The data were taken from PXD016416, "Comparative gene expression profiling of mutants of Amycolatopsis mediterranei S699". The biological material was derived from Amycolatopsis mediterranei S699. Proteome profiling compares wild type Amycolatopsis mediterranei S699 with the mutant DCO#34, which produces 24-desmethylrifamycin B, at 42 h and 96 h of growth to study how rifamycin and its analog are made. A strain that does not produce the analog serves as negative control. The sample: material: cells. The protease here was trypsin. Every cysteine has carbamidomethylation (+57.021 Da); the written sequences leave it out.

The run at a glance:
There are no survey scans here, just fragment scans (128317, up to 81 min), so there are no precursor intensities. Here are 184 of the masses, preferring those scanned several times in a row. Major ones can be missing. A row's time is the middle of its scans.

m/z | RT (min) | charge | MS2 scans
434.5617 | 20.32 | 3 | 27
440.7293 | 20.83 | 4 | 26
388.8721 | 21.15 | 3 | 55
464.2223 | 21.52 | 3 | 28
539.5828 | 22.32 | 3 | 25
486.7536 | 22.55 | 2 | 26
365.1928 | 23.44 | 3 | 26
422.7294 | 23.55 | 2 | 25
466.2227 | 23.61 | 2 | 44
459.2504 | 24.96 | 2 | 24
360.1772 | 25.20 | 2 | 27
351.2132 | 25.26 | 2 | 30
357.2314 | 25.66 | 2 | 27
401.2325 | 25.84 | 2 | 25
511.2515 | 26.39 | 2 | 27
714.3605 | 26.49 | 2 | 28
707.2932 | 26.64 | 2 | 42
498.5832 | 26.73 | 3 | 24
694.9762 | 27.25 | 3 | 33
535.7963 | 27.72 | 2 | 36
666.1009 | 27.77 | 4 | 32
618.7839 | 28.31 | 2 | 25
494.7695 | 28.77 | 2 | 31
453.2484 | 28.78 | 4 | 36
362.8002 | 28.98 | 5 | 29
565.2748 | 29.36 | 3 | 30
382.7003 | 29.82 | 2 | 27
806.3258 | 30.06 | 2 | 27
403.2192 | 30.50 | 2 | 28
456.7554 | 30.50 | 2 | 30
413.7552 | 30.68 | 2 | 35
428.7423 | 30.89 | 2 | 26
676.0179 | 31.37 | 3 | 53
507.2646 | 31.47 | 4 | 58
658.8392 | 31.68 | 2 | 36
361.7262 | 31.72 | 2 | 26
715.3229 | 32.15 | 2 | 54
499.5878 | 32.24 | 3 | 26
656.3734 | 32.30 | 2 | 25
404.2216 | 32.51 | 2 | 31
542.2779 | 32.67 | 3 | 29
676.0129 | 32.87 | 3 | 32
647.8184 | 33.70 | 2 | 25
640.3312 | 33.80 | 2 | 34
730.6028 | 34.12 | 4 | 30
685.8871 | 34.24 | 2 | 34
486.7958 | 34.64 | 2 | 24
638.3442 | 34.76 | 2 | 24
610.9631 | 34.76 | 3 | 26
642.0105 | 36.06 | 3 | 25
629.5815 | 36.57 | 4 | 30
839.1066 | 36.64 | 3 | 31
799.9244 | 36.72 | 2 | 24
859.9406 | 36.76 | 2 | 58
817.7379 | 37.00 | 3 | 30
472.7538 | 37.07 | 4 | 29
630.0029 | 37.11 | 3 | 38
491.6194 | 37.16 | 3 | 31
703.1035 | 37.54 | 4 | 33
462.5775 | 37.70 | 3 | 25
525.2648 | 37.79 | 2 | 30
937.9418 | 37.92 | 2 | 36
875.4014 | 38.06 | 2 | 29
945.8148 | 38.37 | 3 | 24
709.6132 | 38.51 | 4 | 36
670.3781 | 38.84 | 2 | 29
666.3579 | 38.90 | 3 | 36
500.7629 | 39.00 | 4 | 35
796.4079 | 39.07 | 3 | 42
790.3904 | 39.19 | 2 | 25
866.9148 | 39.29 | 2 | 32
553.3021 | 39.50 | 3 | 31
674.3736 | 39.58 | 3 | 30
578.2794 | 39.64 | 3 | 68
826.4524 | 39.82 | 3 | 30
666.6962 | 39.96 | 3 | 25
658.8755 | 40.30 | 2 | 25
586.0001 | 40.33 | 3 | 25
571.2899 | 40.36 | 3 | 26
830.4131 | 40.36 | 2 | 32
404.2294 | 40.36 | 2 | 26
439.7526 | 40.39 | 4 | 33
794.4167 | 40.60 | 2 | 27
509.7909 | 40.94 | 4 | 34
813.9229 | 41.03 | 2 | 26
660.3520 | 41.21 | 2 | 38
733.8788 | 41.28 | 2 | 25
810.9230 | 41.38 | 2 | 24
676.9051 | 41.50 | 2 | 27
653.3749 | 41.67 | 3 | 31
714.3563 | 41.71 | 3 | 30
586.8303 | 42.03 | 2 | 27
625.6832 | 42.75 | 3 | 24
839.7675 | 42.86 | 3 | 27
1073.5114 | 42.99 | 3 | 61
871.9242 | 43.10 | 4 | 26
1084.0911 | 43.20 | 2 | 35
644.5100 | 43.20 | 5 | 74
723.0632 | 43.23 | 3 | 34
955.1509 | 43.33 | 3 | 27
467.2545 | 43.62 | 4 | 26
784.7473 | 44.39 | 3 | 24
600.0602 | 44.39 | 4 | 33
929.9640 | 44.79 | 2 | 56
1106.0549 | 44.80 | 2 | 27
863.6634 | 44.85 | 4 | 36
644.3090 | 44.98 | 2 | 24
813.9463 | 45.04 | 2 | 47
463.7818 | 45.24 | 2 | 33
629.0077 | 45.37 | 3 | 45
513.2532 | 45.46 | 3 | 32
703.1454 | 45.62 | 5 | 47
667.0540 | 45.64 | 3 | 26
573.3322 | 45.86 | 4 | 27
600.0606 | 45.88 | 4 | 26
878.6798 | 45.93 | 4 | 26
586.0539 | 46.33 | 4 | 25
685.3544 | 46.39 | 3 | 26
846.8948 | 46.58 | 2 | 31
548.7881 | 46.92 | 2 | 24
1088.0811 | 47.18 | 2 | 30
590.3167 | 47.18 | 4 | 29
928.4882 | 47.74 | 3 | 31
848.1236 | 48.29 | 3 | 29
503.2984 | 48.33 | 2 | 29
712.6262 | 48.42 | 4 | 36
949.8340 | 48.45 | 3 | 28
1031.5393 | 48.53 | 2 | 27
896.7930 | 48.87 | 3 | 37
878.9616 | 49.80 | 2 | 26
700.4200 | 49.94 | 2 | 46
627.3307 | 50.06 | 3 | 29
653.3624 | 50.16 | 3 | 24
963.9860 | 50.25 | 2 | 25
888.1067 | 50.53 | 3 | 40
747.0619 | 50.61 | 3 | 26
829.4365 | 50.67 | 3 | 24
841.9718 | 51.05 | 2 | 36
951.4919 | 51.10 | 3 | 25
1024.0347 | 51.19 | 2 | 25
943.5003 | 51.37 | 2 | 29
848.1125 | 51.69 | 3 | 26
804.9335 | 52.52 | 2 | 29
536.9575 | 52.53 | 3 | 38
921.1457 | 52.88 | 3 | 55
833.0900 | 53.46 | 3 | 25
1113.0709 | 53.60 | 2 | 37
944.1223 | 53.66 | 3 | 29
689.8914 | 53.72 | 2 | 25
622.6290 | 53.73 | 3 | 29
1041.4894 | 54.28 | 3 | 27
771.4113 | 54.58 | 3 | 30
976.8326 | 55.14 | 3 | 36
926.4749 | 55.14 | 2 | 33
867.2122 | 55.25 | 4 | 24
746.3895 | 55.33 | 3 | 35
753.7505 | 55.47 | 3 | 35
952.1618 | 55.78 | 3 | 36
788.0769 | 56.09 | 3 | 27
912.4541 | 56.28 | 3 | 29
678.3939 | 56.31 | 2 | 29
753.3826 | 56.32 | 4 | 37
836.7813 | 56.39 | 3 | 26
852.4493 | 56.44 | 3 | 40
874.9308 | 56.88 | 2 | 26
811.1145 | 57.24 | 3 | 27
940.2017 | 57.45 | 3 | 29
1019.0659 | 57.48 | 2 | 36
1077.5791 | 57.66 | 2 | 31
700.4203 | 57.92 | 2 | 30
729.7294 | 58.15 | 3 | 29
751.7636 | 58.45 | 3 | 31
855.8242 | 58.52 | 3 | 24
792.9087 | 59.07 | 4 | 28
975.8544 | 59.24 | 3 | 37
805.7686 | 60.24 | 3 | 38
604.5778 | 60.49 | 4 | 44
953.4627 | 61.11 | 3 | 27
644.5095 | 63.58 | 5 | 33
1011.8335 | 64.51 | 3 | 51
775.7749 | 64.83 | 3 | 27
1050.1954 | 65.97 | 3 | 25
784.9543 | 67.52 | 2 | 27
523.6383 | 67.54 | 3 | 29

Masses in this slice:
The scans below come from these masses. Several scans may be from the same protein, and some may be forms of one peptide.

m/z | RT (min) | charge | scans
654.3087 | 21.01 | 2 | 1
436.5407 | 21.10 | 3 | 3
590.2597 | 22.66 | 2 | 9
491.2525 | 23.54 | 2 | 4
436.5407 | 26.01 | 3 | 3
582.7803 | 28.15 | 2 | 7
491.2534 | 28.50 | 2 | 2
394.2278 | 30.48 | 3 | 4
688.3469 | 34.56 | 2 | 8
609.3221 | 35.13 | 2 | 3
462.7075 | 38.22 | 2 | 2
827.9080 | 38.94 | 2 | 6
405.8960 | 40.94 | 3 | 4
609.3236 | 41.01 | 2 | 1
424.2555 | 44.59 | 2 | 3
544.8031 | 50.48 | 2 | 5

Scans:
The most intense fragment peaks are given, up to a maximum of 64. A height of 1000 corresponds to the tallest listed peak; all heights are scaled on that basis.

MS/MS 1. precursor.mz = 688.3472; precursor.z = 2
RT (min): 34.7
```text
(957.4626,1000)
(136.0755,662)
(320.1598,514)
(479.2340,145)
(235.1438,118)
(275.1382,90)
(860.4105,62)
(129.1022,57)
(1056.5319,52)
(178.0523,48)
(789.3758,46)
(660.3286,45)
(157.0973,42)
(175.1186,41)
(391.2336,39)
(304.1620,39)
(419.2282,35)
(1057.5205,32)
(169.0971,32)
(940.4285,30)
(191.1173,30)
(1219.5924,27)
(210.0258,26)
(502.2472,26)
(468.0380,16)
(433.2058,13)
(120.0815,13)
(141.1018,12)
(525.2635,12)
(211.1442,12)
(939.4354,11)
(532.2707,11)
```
Shortlist:
1) GVYVPAEQVEER [99%]
From: Leucine--tRNA ligase (leuS, A0A9R0P7W3)
Peak labels:
129.1022,a2
136.0755,Imm-Y
141.1018,internal PA-CO
157.0973,b2
169.0971,internal PA
175.1186,y1
304.1620,y2
320.1598,b3
391.2336,a4
419.2282,b4
433.2058,y3
479.2340,y8(2+)
525.2635,internal PAEQV
532.2707,y4
660.3286,y5
789.3758,y6
860.4105,y7
940.4285,y8-NH3
957.4626,y8
1056.5319,y9
1219.5924,y10

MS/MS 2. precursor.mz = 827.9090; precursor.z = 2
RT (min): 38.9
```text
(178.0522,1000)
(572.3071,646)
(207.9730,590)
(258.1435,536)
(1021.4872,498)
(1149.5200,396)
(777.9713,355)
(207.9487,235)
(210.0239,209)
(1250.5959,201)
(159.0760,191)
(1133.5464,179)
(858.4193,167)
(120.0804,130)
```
Shortlist:
1) TGVFTGAYATNPVNDK [90%]
From: Leucine--tRNA ligase (leuS, A0A9R0P7W3)
Peak labels:
120.0804,Imm-F
159.0760,b2
258.1435,b3
572.3071,y5
858.4193,y8
1021.4872,y9
1250.5959,y12

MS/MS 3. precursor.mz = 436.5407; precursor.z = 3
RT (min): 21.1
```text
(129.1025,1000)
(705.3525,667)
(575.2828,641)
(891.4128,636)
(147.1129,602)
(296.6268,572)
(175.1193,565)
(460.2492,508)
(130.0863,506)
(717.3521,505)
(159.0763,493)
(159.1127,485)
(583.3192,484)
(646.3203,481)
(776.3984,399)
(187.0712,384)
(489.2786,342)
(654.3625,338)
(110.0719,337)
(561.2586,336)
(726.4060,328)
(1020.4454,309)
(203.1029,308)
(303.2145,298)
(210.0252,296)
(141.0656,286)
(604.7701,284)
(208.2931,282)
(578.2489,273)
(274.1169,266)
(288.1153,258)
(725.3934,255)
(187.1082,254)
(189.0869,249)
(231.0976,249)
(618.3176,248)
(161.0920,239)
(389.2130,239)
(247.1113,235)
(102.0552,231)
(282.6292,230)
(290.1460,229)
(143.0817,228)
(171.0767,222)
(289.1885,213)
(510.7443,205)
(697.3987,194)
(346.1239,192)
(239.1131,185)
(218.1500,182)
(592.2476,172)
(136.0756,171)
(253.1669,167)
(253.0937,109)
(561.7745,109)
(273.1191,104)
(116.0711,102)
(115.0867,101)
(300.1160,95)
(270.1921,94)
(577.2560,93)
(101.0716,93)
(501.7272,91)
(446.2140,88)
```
Shortlist:
1) VSTEDASEADRK [99%]
From: Leucine--tRNA ligase (leuS, A0A9R0P7W3)
Peak labels:
102.0552,Imm-E
129.1025,y1-H2O
130.0863,y1-NH3
147.1129,y1
159.1127,a2
187.1082,b2
303.2145,y2
346.1239,internal TED
446.2140,y8(2+)
489.2786,y4
501.7272,y9-H2O(2+)
561.2586,y10(2+)
604.7701,y11(2+)
618.3176,y5
705.3525,y6
776.3984,y7
891.4128,y8
1020.4454,y9
Probable second peptide in the scan: LRPTDAAK/2 at m/z 436.25, with y2 218.1500, b2 270.1921, y3 289.1885, b5 583.3192, b6 654.3625, b7 725.3934

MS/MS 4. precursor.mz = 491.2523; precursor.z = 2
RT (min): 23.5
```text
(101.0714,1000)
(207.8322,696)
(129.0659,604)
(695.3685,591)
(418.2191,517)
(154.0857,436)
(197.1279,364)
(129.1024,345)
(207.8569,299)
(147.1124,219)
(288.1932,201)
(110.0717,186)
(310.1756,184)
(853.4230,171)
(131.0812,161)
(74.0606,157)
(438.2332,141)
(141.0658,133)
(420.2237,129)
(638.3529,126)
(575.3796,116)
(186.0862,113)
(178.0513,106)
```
Shortlist:
1) GAGTGTVQYK [99%]
From: Leucine--tRNA ligase (leuS, A0A9R0P7W3)
Peak labels:
74.0606,Imm-T
101.0714,a2
129.0659,b2
129.1024,y1-H2O
147.1124,y1
186.0862,b3
310.1756,y2
418.2191,y8-H2O(2+)
420.2237,y3-H2O
438.2332,y3
638.3529,y5
695.3685,y6

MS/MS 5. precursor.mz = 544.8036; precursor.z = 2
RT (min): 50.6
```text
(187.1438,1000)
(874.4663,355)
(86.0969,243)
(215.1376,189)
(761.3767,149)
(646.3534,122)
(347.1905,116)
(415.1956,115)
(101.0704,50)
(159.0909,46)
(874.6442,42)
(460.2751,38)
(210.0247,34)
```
Shortlist:
1) TIIDWLAEK [99%]
From: Leucine--tRNA ligase (leuS, A0A9R0P7W3)
Peak labels:
86.0969,Imm-L/I
159.0909,Imm-W
187.1438,a2
215.1376,b2
347.1905,y3
415.1956,internal IDW
460.2751,y4
646.3534,y5
761.3767,y6
874.4663,y7

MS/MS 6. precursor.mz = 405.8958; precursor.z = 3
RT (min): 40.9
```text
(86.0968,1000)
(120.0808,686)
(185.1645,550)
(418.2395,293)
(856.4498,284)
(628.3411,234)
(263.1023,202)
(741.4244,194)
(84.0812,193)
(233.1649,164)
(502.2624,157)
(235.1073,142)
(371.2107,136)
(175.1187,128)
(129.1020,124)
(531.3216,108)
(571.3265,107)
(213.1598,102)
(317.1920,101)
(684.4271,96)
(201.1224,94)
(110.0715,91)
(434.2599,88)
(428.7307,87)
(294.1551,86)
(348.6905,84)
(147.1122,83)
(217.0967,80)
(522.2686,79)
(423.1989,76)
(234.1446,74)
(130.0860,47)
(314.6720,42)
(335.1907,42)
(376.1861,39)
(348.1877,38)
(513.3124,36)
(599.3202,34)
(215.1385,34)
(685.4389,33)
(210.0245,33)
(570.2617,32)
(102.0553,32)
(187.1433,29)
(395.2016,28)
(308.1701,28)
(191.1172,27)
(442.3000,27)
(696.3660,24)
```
Shortlist:
1) VLFDLGHVTSK [99%]
From: Leucine--tRNA ligase (leuS, A0A9R0P7W3)
Peak labels:
84.0812,Imm-K-NH3
86.0968,Imm-L/I
110.0715,Imm-H
120.0808,Imm-F
129.1020,y1-H2O
130.0860,y1-NH3
147.1122,y1
185.1645,a2
201.1224,internal VT
213.1598,b2
234.1446,y2
235.1073,internal FD-CO
263.1023,internal FD
294.1551,internal GHV
308.1701,internal LGH
314.6720,y6(2+)
335.1907,y3
371.2107,y7(2+)
376.1861,internal LFD
395.2016,internal GHVT
423.1989,internal DLGH
428.7307,y8(2+)
434.2599,y4
502.2624,y9(2+)
571.3265,y5
628.3411,y6
741.4244,y7
856.4498,y8
Probable second peptide in the scan: KVTLELLTAAR/3 at m/z 405.59, with y1 175.1187, y3 317.1920, y4 418.2395, b4 442.3000, y5 531.3216, b6 684.4271

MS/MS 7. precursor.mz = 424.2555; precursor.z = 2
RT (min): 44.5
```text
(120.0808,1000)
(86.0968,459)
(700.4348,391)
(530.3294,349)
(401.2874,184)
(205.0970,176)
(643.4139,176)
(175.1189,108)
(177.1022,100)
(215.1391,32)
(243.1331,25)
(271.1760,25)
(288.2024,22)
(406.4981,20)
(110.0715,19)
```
Shortlist:
1) FGLEIIR [99%]
From: Leucine--tRNA ligase (leuS, A0A9R0P7W3)
Peak labels:
86.0968,Imm-L/I
120.0808,Imm-F
175.1189,y1
177.1022,a2
205.0970,b2
215.1391,internal LE-CO
243.1331,internal LE
271.1760,y2-NH3
288.2024,y2
401.2874,y3
530.3294,y4
643.4139,y5
700.4348,y6

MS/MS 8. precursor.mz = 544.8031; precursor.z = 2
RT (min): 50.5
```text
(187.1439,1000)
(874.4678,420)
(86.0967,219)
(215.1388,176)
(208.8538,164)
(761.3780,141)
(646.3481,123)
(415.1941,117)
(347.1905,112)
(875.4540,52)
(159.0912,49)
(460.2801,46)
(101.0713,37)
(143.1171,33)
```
Same precursor as scan 5 and at about the same time. The peaks in common include that scan's b2, y3, y4, y5, y6 and y7.
Shortlist:
1) TIIDWLAEK [99%]
From: Leucine--tRNA ligase (leuS, A0A9R0P7W3)
Peak labels:
86.0967,Imm-L/I
159.0912,Imm-W
187.1439,a2
215.1388,b2
347.1905,y3
415.1941,internal IDW
460.2801,y4
646.3481,y5
761.3780,y6
874.4678,y7

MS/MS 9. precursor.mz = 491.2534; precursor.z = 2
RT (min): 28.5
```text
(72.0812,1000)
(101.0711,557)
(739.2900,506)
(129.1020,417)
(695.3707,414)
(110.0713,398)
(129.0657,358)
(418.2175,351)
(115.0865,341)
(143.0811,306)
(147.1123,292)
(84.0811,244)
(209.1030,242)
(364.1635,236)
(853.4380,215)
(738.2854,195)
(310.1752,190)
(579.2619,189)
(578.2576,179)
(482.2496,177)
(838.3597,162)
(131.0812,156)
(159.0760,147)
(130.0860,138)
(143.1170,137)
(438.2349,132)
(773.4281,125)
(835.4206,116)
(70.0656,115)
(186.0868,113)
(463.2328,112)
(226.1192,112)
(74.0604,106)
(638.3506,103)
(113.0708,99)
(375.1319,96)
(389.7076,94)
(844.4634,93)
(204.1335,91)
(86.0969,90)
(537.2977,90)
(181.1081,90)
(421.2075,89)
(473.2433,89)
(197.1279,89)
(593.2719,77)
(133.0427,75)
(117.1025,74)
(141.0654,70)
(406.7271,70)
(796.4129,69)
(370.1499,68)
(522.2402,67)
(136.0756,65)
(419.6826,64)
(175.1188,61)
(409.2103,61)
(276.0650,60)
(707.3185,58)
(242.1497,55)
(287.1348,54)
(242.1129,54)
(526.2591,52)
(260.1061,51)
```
Same precursor as scan 4, but 5 min later. The peaks in common include scan 4's b2, b3, y1, y2, y3, y5 and y6.
Shortlist:
1) GAGTGTVQYK [99%]
From: Leucine--tRNA ligase (leuS, A0A9R0P7W3)
Peak labels:
72.0812,Imm-V
74.0604,Imm-T
84.0811,Imm-K-NH3
101.0711,a2
129.0657,b2
129.1020,y1-H2O
130.0860,y1-NH3
131.0812,internal GT-CO
136.0756,Imm-Y
141.0654,internal GT-H2O
147.1123,y1
159.0760,internal GT
186.0868,b3
287.1348,b4
310.1752,y2
389.7076,y7-H2O(2+)
418.2175,y8-H2O(2+)
421.2075,y3-NH3
438.2349,y3
482.2496,p-H2O(2+)
526.2591,b7-H2O
537.2977,y4
638.3506,y5
695.3707,y6
796.4129,y7
835.4206,y8-H2O
853.4380,y8
Probable second peptide in the scan: AAVCDVCGK/2 at m/z 490.22, with b2 143.0811, y2 204.1335, b3 242.1497, y3 364.1635, y4 463.2328, y5 578.2576, y6 738.2854

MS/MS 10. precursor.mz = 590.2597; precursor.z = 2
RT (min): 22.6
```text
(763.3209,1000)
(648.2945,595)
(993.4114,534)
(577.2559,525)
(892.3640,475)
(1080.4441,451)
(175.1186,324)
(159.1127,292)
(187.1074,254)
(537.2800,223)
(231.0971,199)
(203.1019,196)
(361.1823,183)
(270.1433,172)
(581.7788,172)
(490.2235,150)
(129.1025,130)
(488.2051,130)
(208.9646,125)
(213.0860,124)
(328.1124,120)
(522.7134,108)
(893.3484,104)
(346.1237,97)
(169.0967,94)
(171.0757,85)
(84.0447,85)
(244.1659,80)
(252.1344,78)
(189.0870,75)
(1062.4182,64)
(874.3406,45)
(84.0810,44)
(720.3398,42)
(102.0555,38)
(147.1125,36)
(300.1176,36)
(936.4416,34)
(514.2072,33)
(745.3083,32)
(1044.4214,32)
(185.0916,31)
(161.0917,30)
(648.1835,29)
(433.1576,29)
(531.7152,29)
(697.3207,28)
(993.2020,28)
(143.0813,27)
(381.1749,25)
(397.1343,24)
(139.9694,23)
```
Against scan 3, the neutral mass is about 128.10 Da lighter. The peaks in common include scan 3's b2. Moved by the same mass: that scan's y2 to 175.1186 (y1 here), y4 to 361.1823 (y3 here), y5 to 490.2235 (y4 here), y6 to 577.2559 (y5 here), y7 to 648.2945 (y6 here).
Shortlist:
1) VSTEDASEADR [99%]
From: Leucine--tRNA ligase (leuS, A0A9R0P7W3)
Peak labels:
84.0447,Imm-E-H2O
102.0555,Imm-E
159.1127,a2
161.0917,internal ST-CO
169.0967,b2-H2O
171.0757,internal ST-H2O
175.1186,y1
187.1074,b2
189.0870,internal ST
203.1019,internal TE-CO
213.0860,internal TE-H2O
231.0971,internal TE
270.1433,b3-H2O
328.1124,internal TED-H2O
346.1237,internal TED
361.1823,y3
433.1576,internal STED
488.2051,y9-H2O(2+)
490.2235,y4
531.7152,y10-H2O(2+)
577.2559,y5
648.2945,y6
745.3083,y7-H2O
763.3209,y7
892.3640,y8
993.4114,y9
1080.4441,y10

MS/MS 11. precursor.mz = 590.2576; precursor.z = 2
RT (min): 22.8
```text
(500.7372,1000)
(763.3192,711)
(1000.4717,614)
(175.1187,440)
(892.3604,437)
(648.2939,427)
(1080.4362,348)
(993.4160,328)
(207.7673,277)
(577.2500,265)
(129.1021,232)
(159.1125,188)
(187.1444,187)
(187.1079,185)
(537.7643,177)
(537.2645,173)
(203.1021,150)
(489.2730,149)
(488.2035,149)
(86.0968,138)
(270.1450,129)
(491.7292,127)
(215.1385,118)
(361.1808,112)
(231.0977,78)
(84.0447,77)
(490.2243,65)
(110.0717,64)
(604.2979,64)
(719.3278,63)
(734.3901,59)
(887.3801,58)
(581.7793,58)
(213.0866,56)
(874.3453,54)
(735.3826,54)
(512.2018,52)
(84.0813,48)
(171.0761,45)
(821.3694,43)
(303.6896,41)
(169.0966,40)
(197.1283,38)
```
Same precursor as scan 10 and at about the same time. Shared peaks include that scan's y3, y4, y5, y6, y7, y8, y9 and y10.
Shortlist:
1) VSTEDASEADR [99%]
From: Leucine--tRNA ligase (leuS, A0A9R0P7W3)
Peak labels:
84.0447,Imm-E-H2O
159.1125,a2
169.0966,b2-H2O
175.1187,y1
187.1079,b2
203.1021,internal TE-CO
213.0866,internal TE-H2O
231.0977,internal TE
270.1450,b3-H2O
361.1808,y3
488.2035,y9-H2O(2+)
490.2243,y4
577.2500,y5
648.2939,y6
763.3192,y7
874.3453,y8-H2O
892.3604,y8
993.4160,y9
1080.4362,y10

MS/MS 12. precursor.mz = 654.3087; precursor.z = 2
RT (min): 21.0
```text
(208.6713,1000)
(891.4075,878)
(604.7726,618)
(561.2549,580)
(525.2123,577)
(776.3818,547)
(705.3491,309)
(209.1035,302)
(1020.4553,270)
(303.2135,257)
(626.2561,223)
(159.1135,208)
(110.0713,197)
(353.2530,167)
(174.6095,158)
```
The same neutral mass as scan 3, at another charge and at about the same time. The peaks in common include that scan's y2, y6, y7, y8, y9, y10(2+) and y11(2+).
Shortlist:
1) VSTEDASEADRK [99%]
From: Leucine--tRNA ligase (leuS, A0A9R0P7W3)
Peak labels:
159.1135,a2
303.2135,y2
561.2549,y10(2+)
604.7726,y11(2+)
705.3491,y6
776.3818,y7
891.4075,y8
1020.4553,y9

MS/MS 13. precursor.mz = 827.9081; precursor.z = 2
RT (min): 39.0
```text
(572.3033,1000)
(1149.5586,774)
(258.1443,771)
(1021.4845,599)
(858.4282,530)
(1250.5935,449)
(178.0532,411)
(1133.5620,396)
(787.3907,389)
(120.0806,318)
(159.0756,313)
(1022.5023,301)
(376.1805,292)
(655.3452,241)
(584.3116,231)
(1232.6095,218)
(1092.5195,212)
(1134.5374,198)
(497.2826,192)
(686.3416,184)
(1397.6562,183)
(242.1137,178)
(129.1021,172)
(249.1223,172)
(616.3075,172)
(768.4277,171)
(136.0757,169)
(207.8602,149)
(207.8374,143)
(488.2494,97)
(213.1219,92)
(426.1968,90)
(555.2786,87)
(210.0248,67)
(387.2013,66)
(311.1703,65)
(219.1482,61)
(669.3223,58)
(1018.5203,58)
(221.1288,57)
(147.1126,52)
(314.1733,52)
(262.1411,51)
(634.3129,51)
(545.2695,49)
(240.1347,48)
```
Same precursor as scan 2 and at about the same time. The peaks in common include that scan's b2, b3, y5, y8, y9 and y12.
Shortlist:
1) TGVFTGAYATNPVNDK [99%]
From: Leucine--tRNA ligase (leuS, A0A9R0P7W3)
Peak labels:
120.0806,Imm-F
129.1021,y1-H2O
136.0757,Imm-Y
147.1126,y1
159.0756,b2
221.1288,internal FT-CO
240.1347,b3-H2O
249.1223,internal FT
258.1443,b3
262.1411,y2
311.1703,internal NPV
376.1805,y3
387.2013,b4-H2O
426.1968,internal PVND
488.2494,b5-H2O
545.2695,b6-H2O
555.2786,y5-NH3
572.3033,y5
616.3075,b7-H2O
634.3129,b7
669.3223,y6-NH3
686.3416,y6
787.3907,y7
858.4282,y8
1021.4845,y9
1092.5195,y10
1149.5586,y11
1232.6095,y12-H2O
1250.5935,y12
1397.6562,y13

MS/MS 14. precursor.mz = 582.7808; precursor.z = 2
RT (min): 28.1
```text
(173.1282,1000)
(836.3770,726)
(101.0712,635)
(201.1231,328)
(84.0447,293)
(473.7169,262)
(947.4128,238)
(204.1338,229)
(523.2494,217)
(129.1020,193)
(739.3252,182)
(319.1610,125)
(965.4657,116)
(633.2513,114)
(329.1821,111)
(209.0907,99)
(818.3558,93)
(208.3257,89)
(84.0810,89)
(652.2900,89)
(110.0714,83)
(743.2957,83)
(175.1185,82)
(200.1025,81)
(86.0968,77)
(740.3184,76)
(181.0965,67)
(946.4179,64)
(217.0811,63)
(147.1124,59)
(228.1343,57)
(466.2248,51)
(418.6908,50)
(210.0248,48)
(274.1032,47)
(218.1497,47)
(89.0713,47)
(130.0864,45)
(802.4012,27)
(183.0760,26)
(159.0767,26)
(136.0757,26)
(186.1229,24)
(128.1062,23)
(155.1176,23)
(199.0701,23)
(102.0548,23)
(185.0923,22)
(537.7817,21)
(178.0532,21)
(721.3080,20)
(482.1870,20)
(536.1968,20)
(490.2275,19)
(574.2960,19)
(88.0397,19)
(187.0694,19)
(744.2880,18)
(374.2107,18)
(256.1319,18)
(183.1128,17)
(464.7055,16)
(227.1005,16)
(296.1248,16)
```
Shortlist:
1) TVQPSEGFDGK [99%]
From: Leucine--tRNA ligase (leuS, A0A9R0P7W3)
Peak labels:
84.0447,Imm-E-H2O
84.0810,Imm-K-NH3
88.0397,Imm-D
101.0712,Imm-Q
102.0548,Imm-E
129.1020,y1-H2O
130.0864,y1-NH3
147.1124,y1
159.0767,internal EG-CO
173.1282,a2
183.1128,b2-H2O
185.0923,internal PS
186.1229,y2-H2O
187.0694,internal EG
199.0701,internal SE-H2O
201.1231,b2
204.1338,y2
217.0811,internal SE
228.1343,internal VQ
274.1032,internal SEG
319.1610,y3
329.1821,b3
418.6908,y8(2+)
466.2248,y4
473.7169,y9-H2O(2+)
523.2494,y5
633.2513,internal PSEGFD
652.2900,y6
721.3080,y7-H2O
739.3252,y7
818.3558,y8-H2O
836.3770,y8
946.4179,y9-H2O
947.4128,y9-NH3

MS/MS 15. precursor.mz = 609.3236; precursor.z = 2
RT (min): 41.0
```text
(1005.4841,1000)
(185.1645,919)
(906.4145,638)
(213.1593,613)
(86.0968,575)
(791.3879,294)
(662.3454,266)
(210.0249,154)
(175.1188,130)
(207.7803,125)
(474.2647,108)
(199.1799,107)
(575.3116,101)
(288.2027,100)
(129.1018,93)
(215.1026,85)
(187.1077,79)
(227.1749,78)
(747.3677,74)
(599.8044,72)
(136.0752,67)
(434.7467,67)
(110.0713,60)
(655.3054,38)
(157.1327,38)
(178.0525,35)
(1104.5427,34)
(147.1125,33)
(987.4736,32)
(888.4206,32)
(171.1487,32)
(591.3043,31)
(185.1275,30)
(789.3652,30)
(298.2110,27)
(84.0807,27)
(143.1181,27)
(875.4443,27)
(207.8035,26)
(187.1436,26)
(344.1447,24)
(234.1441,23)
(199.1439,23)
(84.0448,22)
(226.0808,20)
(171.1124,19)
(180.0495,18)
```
Shortlist:
1) LVVDESTGELR [99%]
From: Leucine--tRNA ligase (leuS, A0A9R0P7W3)
Peak labels:
84.0448,Imm-E-H2O
86.0968,Imm-L/I
171.1487,internal VV-CO
175.1188,y1
185.1645,a2
187.1077,internal VD-CO
199.1439,internal VV
213.1593,b2
215.1026,internal VD
288.2027,y2
344.1447,internal VDE
474.2647,y4
575.3116,y5
662.3454,y6
791.3879,y7
906.4145,y8
987.4736,y9-H2O
1005.4841,y9
1104.5427,y10

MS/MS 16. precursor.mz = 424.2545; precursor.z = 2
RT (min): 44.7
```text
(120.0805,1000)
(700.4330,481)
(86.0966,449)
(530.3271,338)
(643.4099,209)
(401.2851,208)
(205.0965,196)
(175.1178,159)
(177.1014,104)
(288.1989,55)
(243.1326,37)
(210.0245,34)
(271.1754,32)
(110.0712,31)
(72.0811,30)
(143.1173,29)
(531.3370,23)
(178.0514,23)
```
Same precursor as scan 7 and at about the same time. Recurring here: scan 7's b2, y1, y2, y3, y4, y5 and y6.
Shortlist:
1) FGLEIIR [99%]
From: Leucine--tRNA ligase (leuS, A0A9R0P7W3)
Peak labels:
86.0966,Imm-L/I
120.0805,Imm-F
175.1178,y1
177.1014,a2
205.0965,b2
243.1326,internal LE
271.1754,y2-NH3
288.1989,y2
401.2851,y3
530.3271,y4
643.4099,y5
700.4330,y6

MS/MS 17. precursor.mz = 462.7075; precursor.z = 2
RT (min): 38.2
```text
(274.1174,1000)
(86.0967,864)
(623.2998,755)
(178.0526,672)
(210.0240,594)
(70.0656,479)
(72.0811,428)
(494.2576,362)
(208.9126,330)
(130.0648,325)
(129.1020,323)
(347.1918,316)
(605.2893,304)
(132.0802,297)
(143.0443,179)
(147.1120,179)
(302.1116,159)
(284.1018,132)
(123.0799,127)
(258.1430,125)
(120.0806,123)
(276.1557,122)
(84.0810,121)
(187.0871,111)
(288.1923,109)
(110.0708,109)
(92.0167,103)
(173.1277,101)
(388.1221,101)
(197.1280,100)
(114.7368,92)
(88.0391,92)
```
Shortlist:
1) DWEFAEK [99%]
From: Leucine--tRNA ligase (leuS, A0A9R0P7W3)
Peak labels:
84.0810,Imm-K-NH3
88.0391,a1
120.0806,Imm-F
129.1020,y1-H2O
147.1120,y1
258.1430,y2-H2O
274.1174,a2
276.1557,y2
284.1018,b2-H2O
302.1116,b2
347.1918,y3
494.2576,y4
605.2893,y5-H2O
623.2998,y5

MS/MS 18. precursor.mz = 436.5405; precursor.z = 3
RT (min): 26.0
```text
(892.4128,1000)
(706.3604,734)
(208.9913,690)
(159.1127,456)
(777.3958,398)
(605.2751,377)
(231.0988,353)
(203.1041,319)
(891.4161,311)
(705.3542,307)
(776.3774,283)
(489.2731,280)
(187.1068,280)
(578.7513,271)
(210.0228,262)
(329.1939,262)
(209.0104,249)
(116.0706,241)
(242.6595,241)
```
Same precursor as scan 3, but 5 min later. Shared peaks include scan 3's b2, y4, y6 and y8.
Shortlist:
1) VSTEDASEADRK [90%]
From: Leucine--tRNA ligase (leuS, A0A9R0P7W3)
Peak labels:
159.1127,a2
187.1068,b2
489.2731,y4
705.3542,y6
776.3774,y7
891.4161,y8

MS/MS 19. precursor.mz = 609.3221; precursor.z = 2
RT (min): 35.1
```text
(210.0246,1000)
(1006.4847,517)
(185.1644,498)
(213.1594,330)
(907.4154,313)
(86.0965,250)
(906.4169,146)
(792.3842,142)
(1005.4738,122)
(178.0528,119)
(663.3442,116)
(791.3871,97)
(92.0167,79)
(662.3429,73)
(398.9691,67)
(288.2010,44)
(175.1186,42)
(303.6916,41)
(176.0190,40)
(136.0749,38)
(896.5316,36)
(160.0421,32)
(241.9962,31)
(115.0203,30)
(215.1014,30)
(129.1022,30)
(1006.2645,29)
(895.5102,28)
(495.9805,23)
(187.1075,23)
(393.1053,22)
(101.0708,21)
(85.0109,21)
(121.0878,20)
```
The same precursor as scan 15, but 6 min earlier. Recurring here: that scan's b2, y1, y2, y6, y7, y8 and y9.
Shortlist:
1) LVVDESTGELR [99%]
From: Leucine--tRNA ligase (leuS, A0A9R0P7W3)
Peak labels:
86.0965,Imm-L/I
175.1186,y1
185.1644,a2
213.1594,b2
288.2010,y2
662.3429,y6
791.3871,y7
906.4169,y8
1005.4738,y9

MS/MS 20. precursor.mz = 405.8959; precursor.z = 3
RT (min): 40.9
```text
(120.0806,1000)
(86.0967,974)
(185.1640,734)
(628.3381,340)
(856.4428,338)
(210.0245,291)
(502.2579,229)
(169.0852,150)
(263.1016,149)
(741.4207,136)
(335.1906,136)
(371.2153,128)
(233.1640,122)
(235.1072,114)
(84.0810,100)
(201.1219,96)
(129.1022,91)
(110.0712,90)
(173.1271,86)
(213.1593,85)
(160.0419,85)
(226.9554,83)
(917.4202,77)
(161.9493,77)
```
The same precursor as scan 6 and at about the same time. The peaks in common include that scan's b2, y3, y6, y7, y7(2+), y8 and y9(2+).
Shortlist:
1) VLFDLGHVTSK [99%]
From: Leucine--tRNA ligase (leuS, A0A9R0P7W3)
Peak labels:
84.0810,Imm-K-NH3
86.0967,Imm-L/I
110.0712,Imm-H
120.0806,Imm-F
129.1022,y1-H2O
173.1271,internal VT-CO
185.1640,a2
201.1219,internal VT
213.1593,b2
235.1072,internal FD-CO
263.1016,internal FD
335.1906,y3
371.2153,y7(2+)
502.2579,y9(2+)
628.3381,y6
741.4207,y7
856.4428,y8

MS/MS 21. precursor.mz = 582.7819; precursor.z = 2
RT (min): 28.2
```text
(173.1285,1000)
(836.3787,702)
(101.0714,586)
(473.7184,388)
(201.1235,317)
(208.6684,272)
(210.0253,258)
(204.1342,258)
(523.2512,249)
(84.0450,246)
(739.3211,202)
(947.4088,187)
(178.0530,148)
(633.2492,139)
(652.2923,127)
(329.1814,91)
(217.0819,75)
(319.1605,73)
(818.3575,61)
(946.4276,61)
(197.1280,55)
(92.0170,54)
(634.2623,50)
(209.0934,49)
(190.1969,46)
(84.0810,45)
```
Same precursor as scan 14 and at about the same time. The peaks in common include scan 14's b2, b3, y2, y3, y5, y6, y7 and y8.
Shortlist:
1) TVQPSEGFDGK [99%]
From: Leucine--tRNA ligase (leuS, A0A9R0P7W3)
Peak labels:
84.0450,Imm-E-H2O
84.0810,Imm-K-NH3
101.0714,Imm-Q
173.1285,a2
201.1235,b2
204.1342,y2
217.0819,internal SE
319.1605,y3
329.1814,b3
473.7184,y9-H2O(2+)
523.2512,y5
633.2492,internal PSEGFD
652.2923,y6
739.3211,y7
836.3787,y8
946.4276,y9-H2O
947.4088,y9-NH3

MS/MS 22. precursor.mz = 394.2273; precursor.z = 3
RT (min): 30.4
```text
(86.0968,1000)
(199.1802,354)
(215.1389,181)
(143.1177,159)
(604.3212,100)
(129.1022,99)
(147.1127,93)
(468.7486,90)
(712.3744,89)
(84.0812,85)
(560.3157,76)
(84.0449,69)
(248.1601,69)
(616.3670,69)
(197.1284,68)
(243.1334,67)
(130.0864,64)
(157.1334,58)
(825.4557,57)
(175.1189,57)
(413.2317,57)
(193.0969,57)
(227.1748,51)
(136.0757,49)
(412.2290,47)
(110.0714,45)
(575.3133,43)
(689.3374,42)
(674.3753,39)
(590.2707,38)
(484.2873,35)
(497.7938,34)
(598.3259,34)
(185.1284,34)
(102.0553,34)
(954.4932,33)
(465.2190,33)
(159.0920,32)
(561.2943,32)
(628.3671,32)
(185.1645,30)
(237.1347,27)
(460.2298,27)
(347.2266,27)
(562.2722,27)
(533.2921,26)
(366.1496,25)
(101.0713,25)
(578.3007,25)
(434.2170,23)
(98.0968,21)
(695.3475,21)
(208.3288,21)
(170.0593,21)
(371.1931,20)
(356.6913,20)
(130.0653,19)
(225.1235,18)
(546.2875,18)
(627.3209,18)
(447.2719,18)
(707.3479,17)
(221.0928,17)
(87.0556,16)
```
Shortlist:
1) LIELNNHVTK [99%]
From: Leucine--tRNA ligase (leuS, A0A9R0P7W3)
Peak labels:
84.0449,Imm-E-H2O
84.0812,Imm-K-NH3
86.0968,Imm-L/I
87.0556,Imm-N
102.0553,Imm-E
110.0714,Imm-H
129.1022,y1-H2O
130.0864,y1-NH3
147.1127,y1
199.1802,a2
215.1389,internal IE-CO
225.1235,internal IE-H2O
227.1748,b2
237.1347,internal HV
243.1334,internal IE
248.1601,y2
347.2266,y3
356.6913,y6(2+)
366.1496,internal NNH
413.2317,y7(2+)
465.2190,internal NNHV
468.7486,y8-H2O(2+)
484.2873,y4
598.3259,y5
695.3475,y6-NH3
712.3744,y6
825.4557,y7
954.4932,y8

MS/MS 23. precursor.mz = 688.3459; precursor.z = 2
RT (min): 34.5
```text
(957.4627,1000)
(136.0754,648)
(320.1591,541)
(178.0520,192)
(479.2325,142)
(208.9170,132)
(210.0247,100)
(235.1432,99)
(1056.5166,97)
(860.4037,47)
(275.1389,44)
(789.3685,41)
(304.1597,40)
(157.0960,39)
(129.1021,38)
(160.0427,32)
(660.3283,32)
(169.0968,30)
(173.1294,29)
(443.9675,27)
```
Same precursor as scan 1 and at about the same time. Shared peaks include that scan's b3, y2, y5, y6, y7, y8, y8(2+) and y9.
Shortlist:
1) GVYVPAEQVEER [99%]
From: Leucine--tRNA ligase (leuS, A0A9R0P7W3)
Peak labels:
129.1021,a2
136.0754,Imm-Y
157.0960,b2
169.0968,internal PA
304.1597,y2
320.1591,b3
479.2325,y8(2+)
660.3283,y5
789.3685,y6
860.4037,y7
957.4627,y8
1056.5166,y9

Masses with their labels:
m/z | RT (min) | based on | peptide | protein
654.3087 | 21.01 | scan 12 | VSTEDASEADRK | leuS
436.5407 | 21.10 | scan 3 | VSTEDASEADRK | leuS
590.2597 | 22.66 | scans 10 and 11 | VSTEDASEADR | leuS
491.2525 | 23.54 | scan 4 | GAGTGTVQYK | leuS
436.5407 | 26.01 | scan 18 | VSTEDASEADRK | leuS
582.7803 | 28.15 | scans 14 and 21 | TVQPSEGFDGK | leuS
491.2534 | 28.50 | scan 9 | GAGTGTVQYK | leuS
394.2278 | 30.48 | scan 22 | LIELNNHVTK | leuS
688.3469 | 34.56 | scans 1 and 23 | GVYVPAEQVEER | leuS
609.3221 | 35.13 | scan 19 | LVVDESTGELR | leuS
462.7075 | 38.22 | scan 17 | DWEFAEK | leuS
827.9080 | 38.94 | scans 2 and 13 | TGVFTGAYATNPVNDK | leuS
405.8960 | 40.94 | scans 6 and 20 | VLFDLGHVTSK | leuS
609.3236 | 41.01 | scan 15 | LVVDESTGELR | leuS
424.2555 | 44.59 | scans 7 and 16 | FGLEIIR | leuS
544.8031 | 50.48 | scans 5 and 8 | TIIDWLAEK | leuS

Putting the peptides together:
- Scans 1, 2, 3, 4, 5, 6, 7, 8, 9, 10, 11, 12, 13, 14, 15, 16, 17, 18, 19, 20, 21, 22 and 23: 12 peptides of Leucine--tRNA ligase (leuS, A0A9R0P7W3). These scans cover residues 385-400, 429-453, 478-496, 655-665, 687-698, 772-794 and 819-828 of its 946 residues.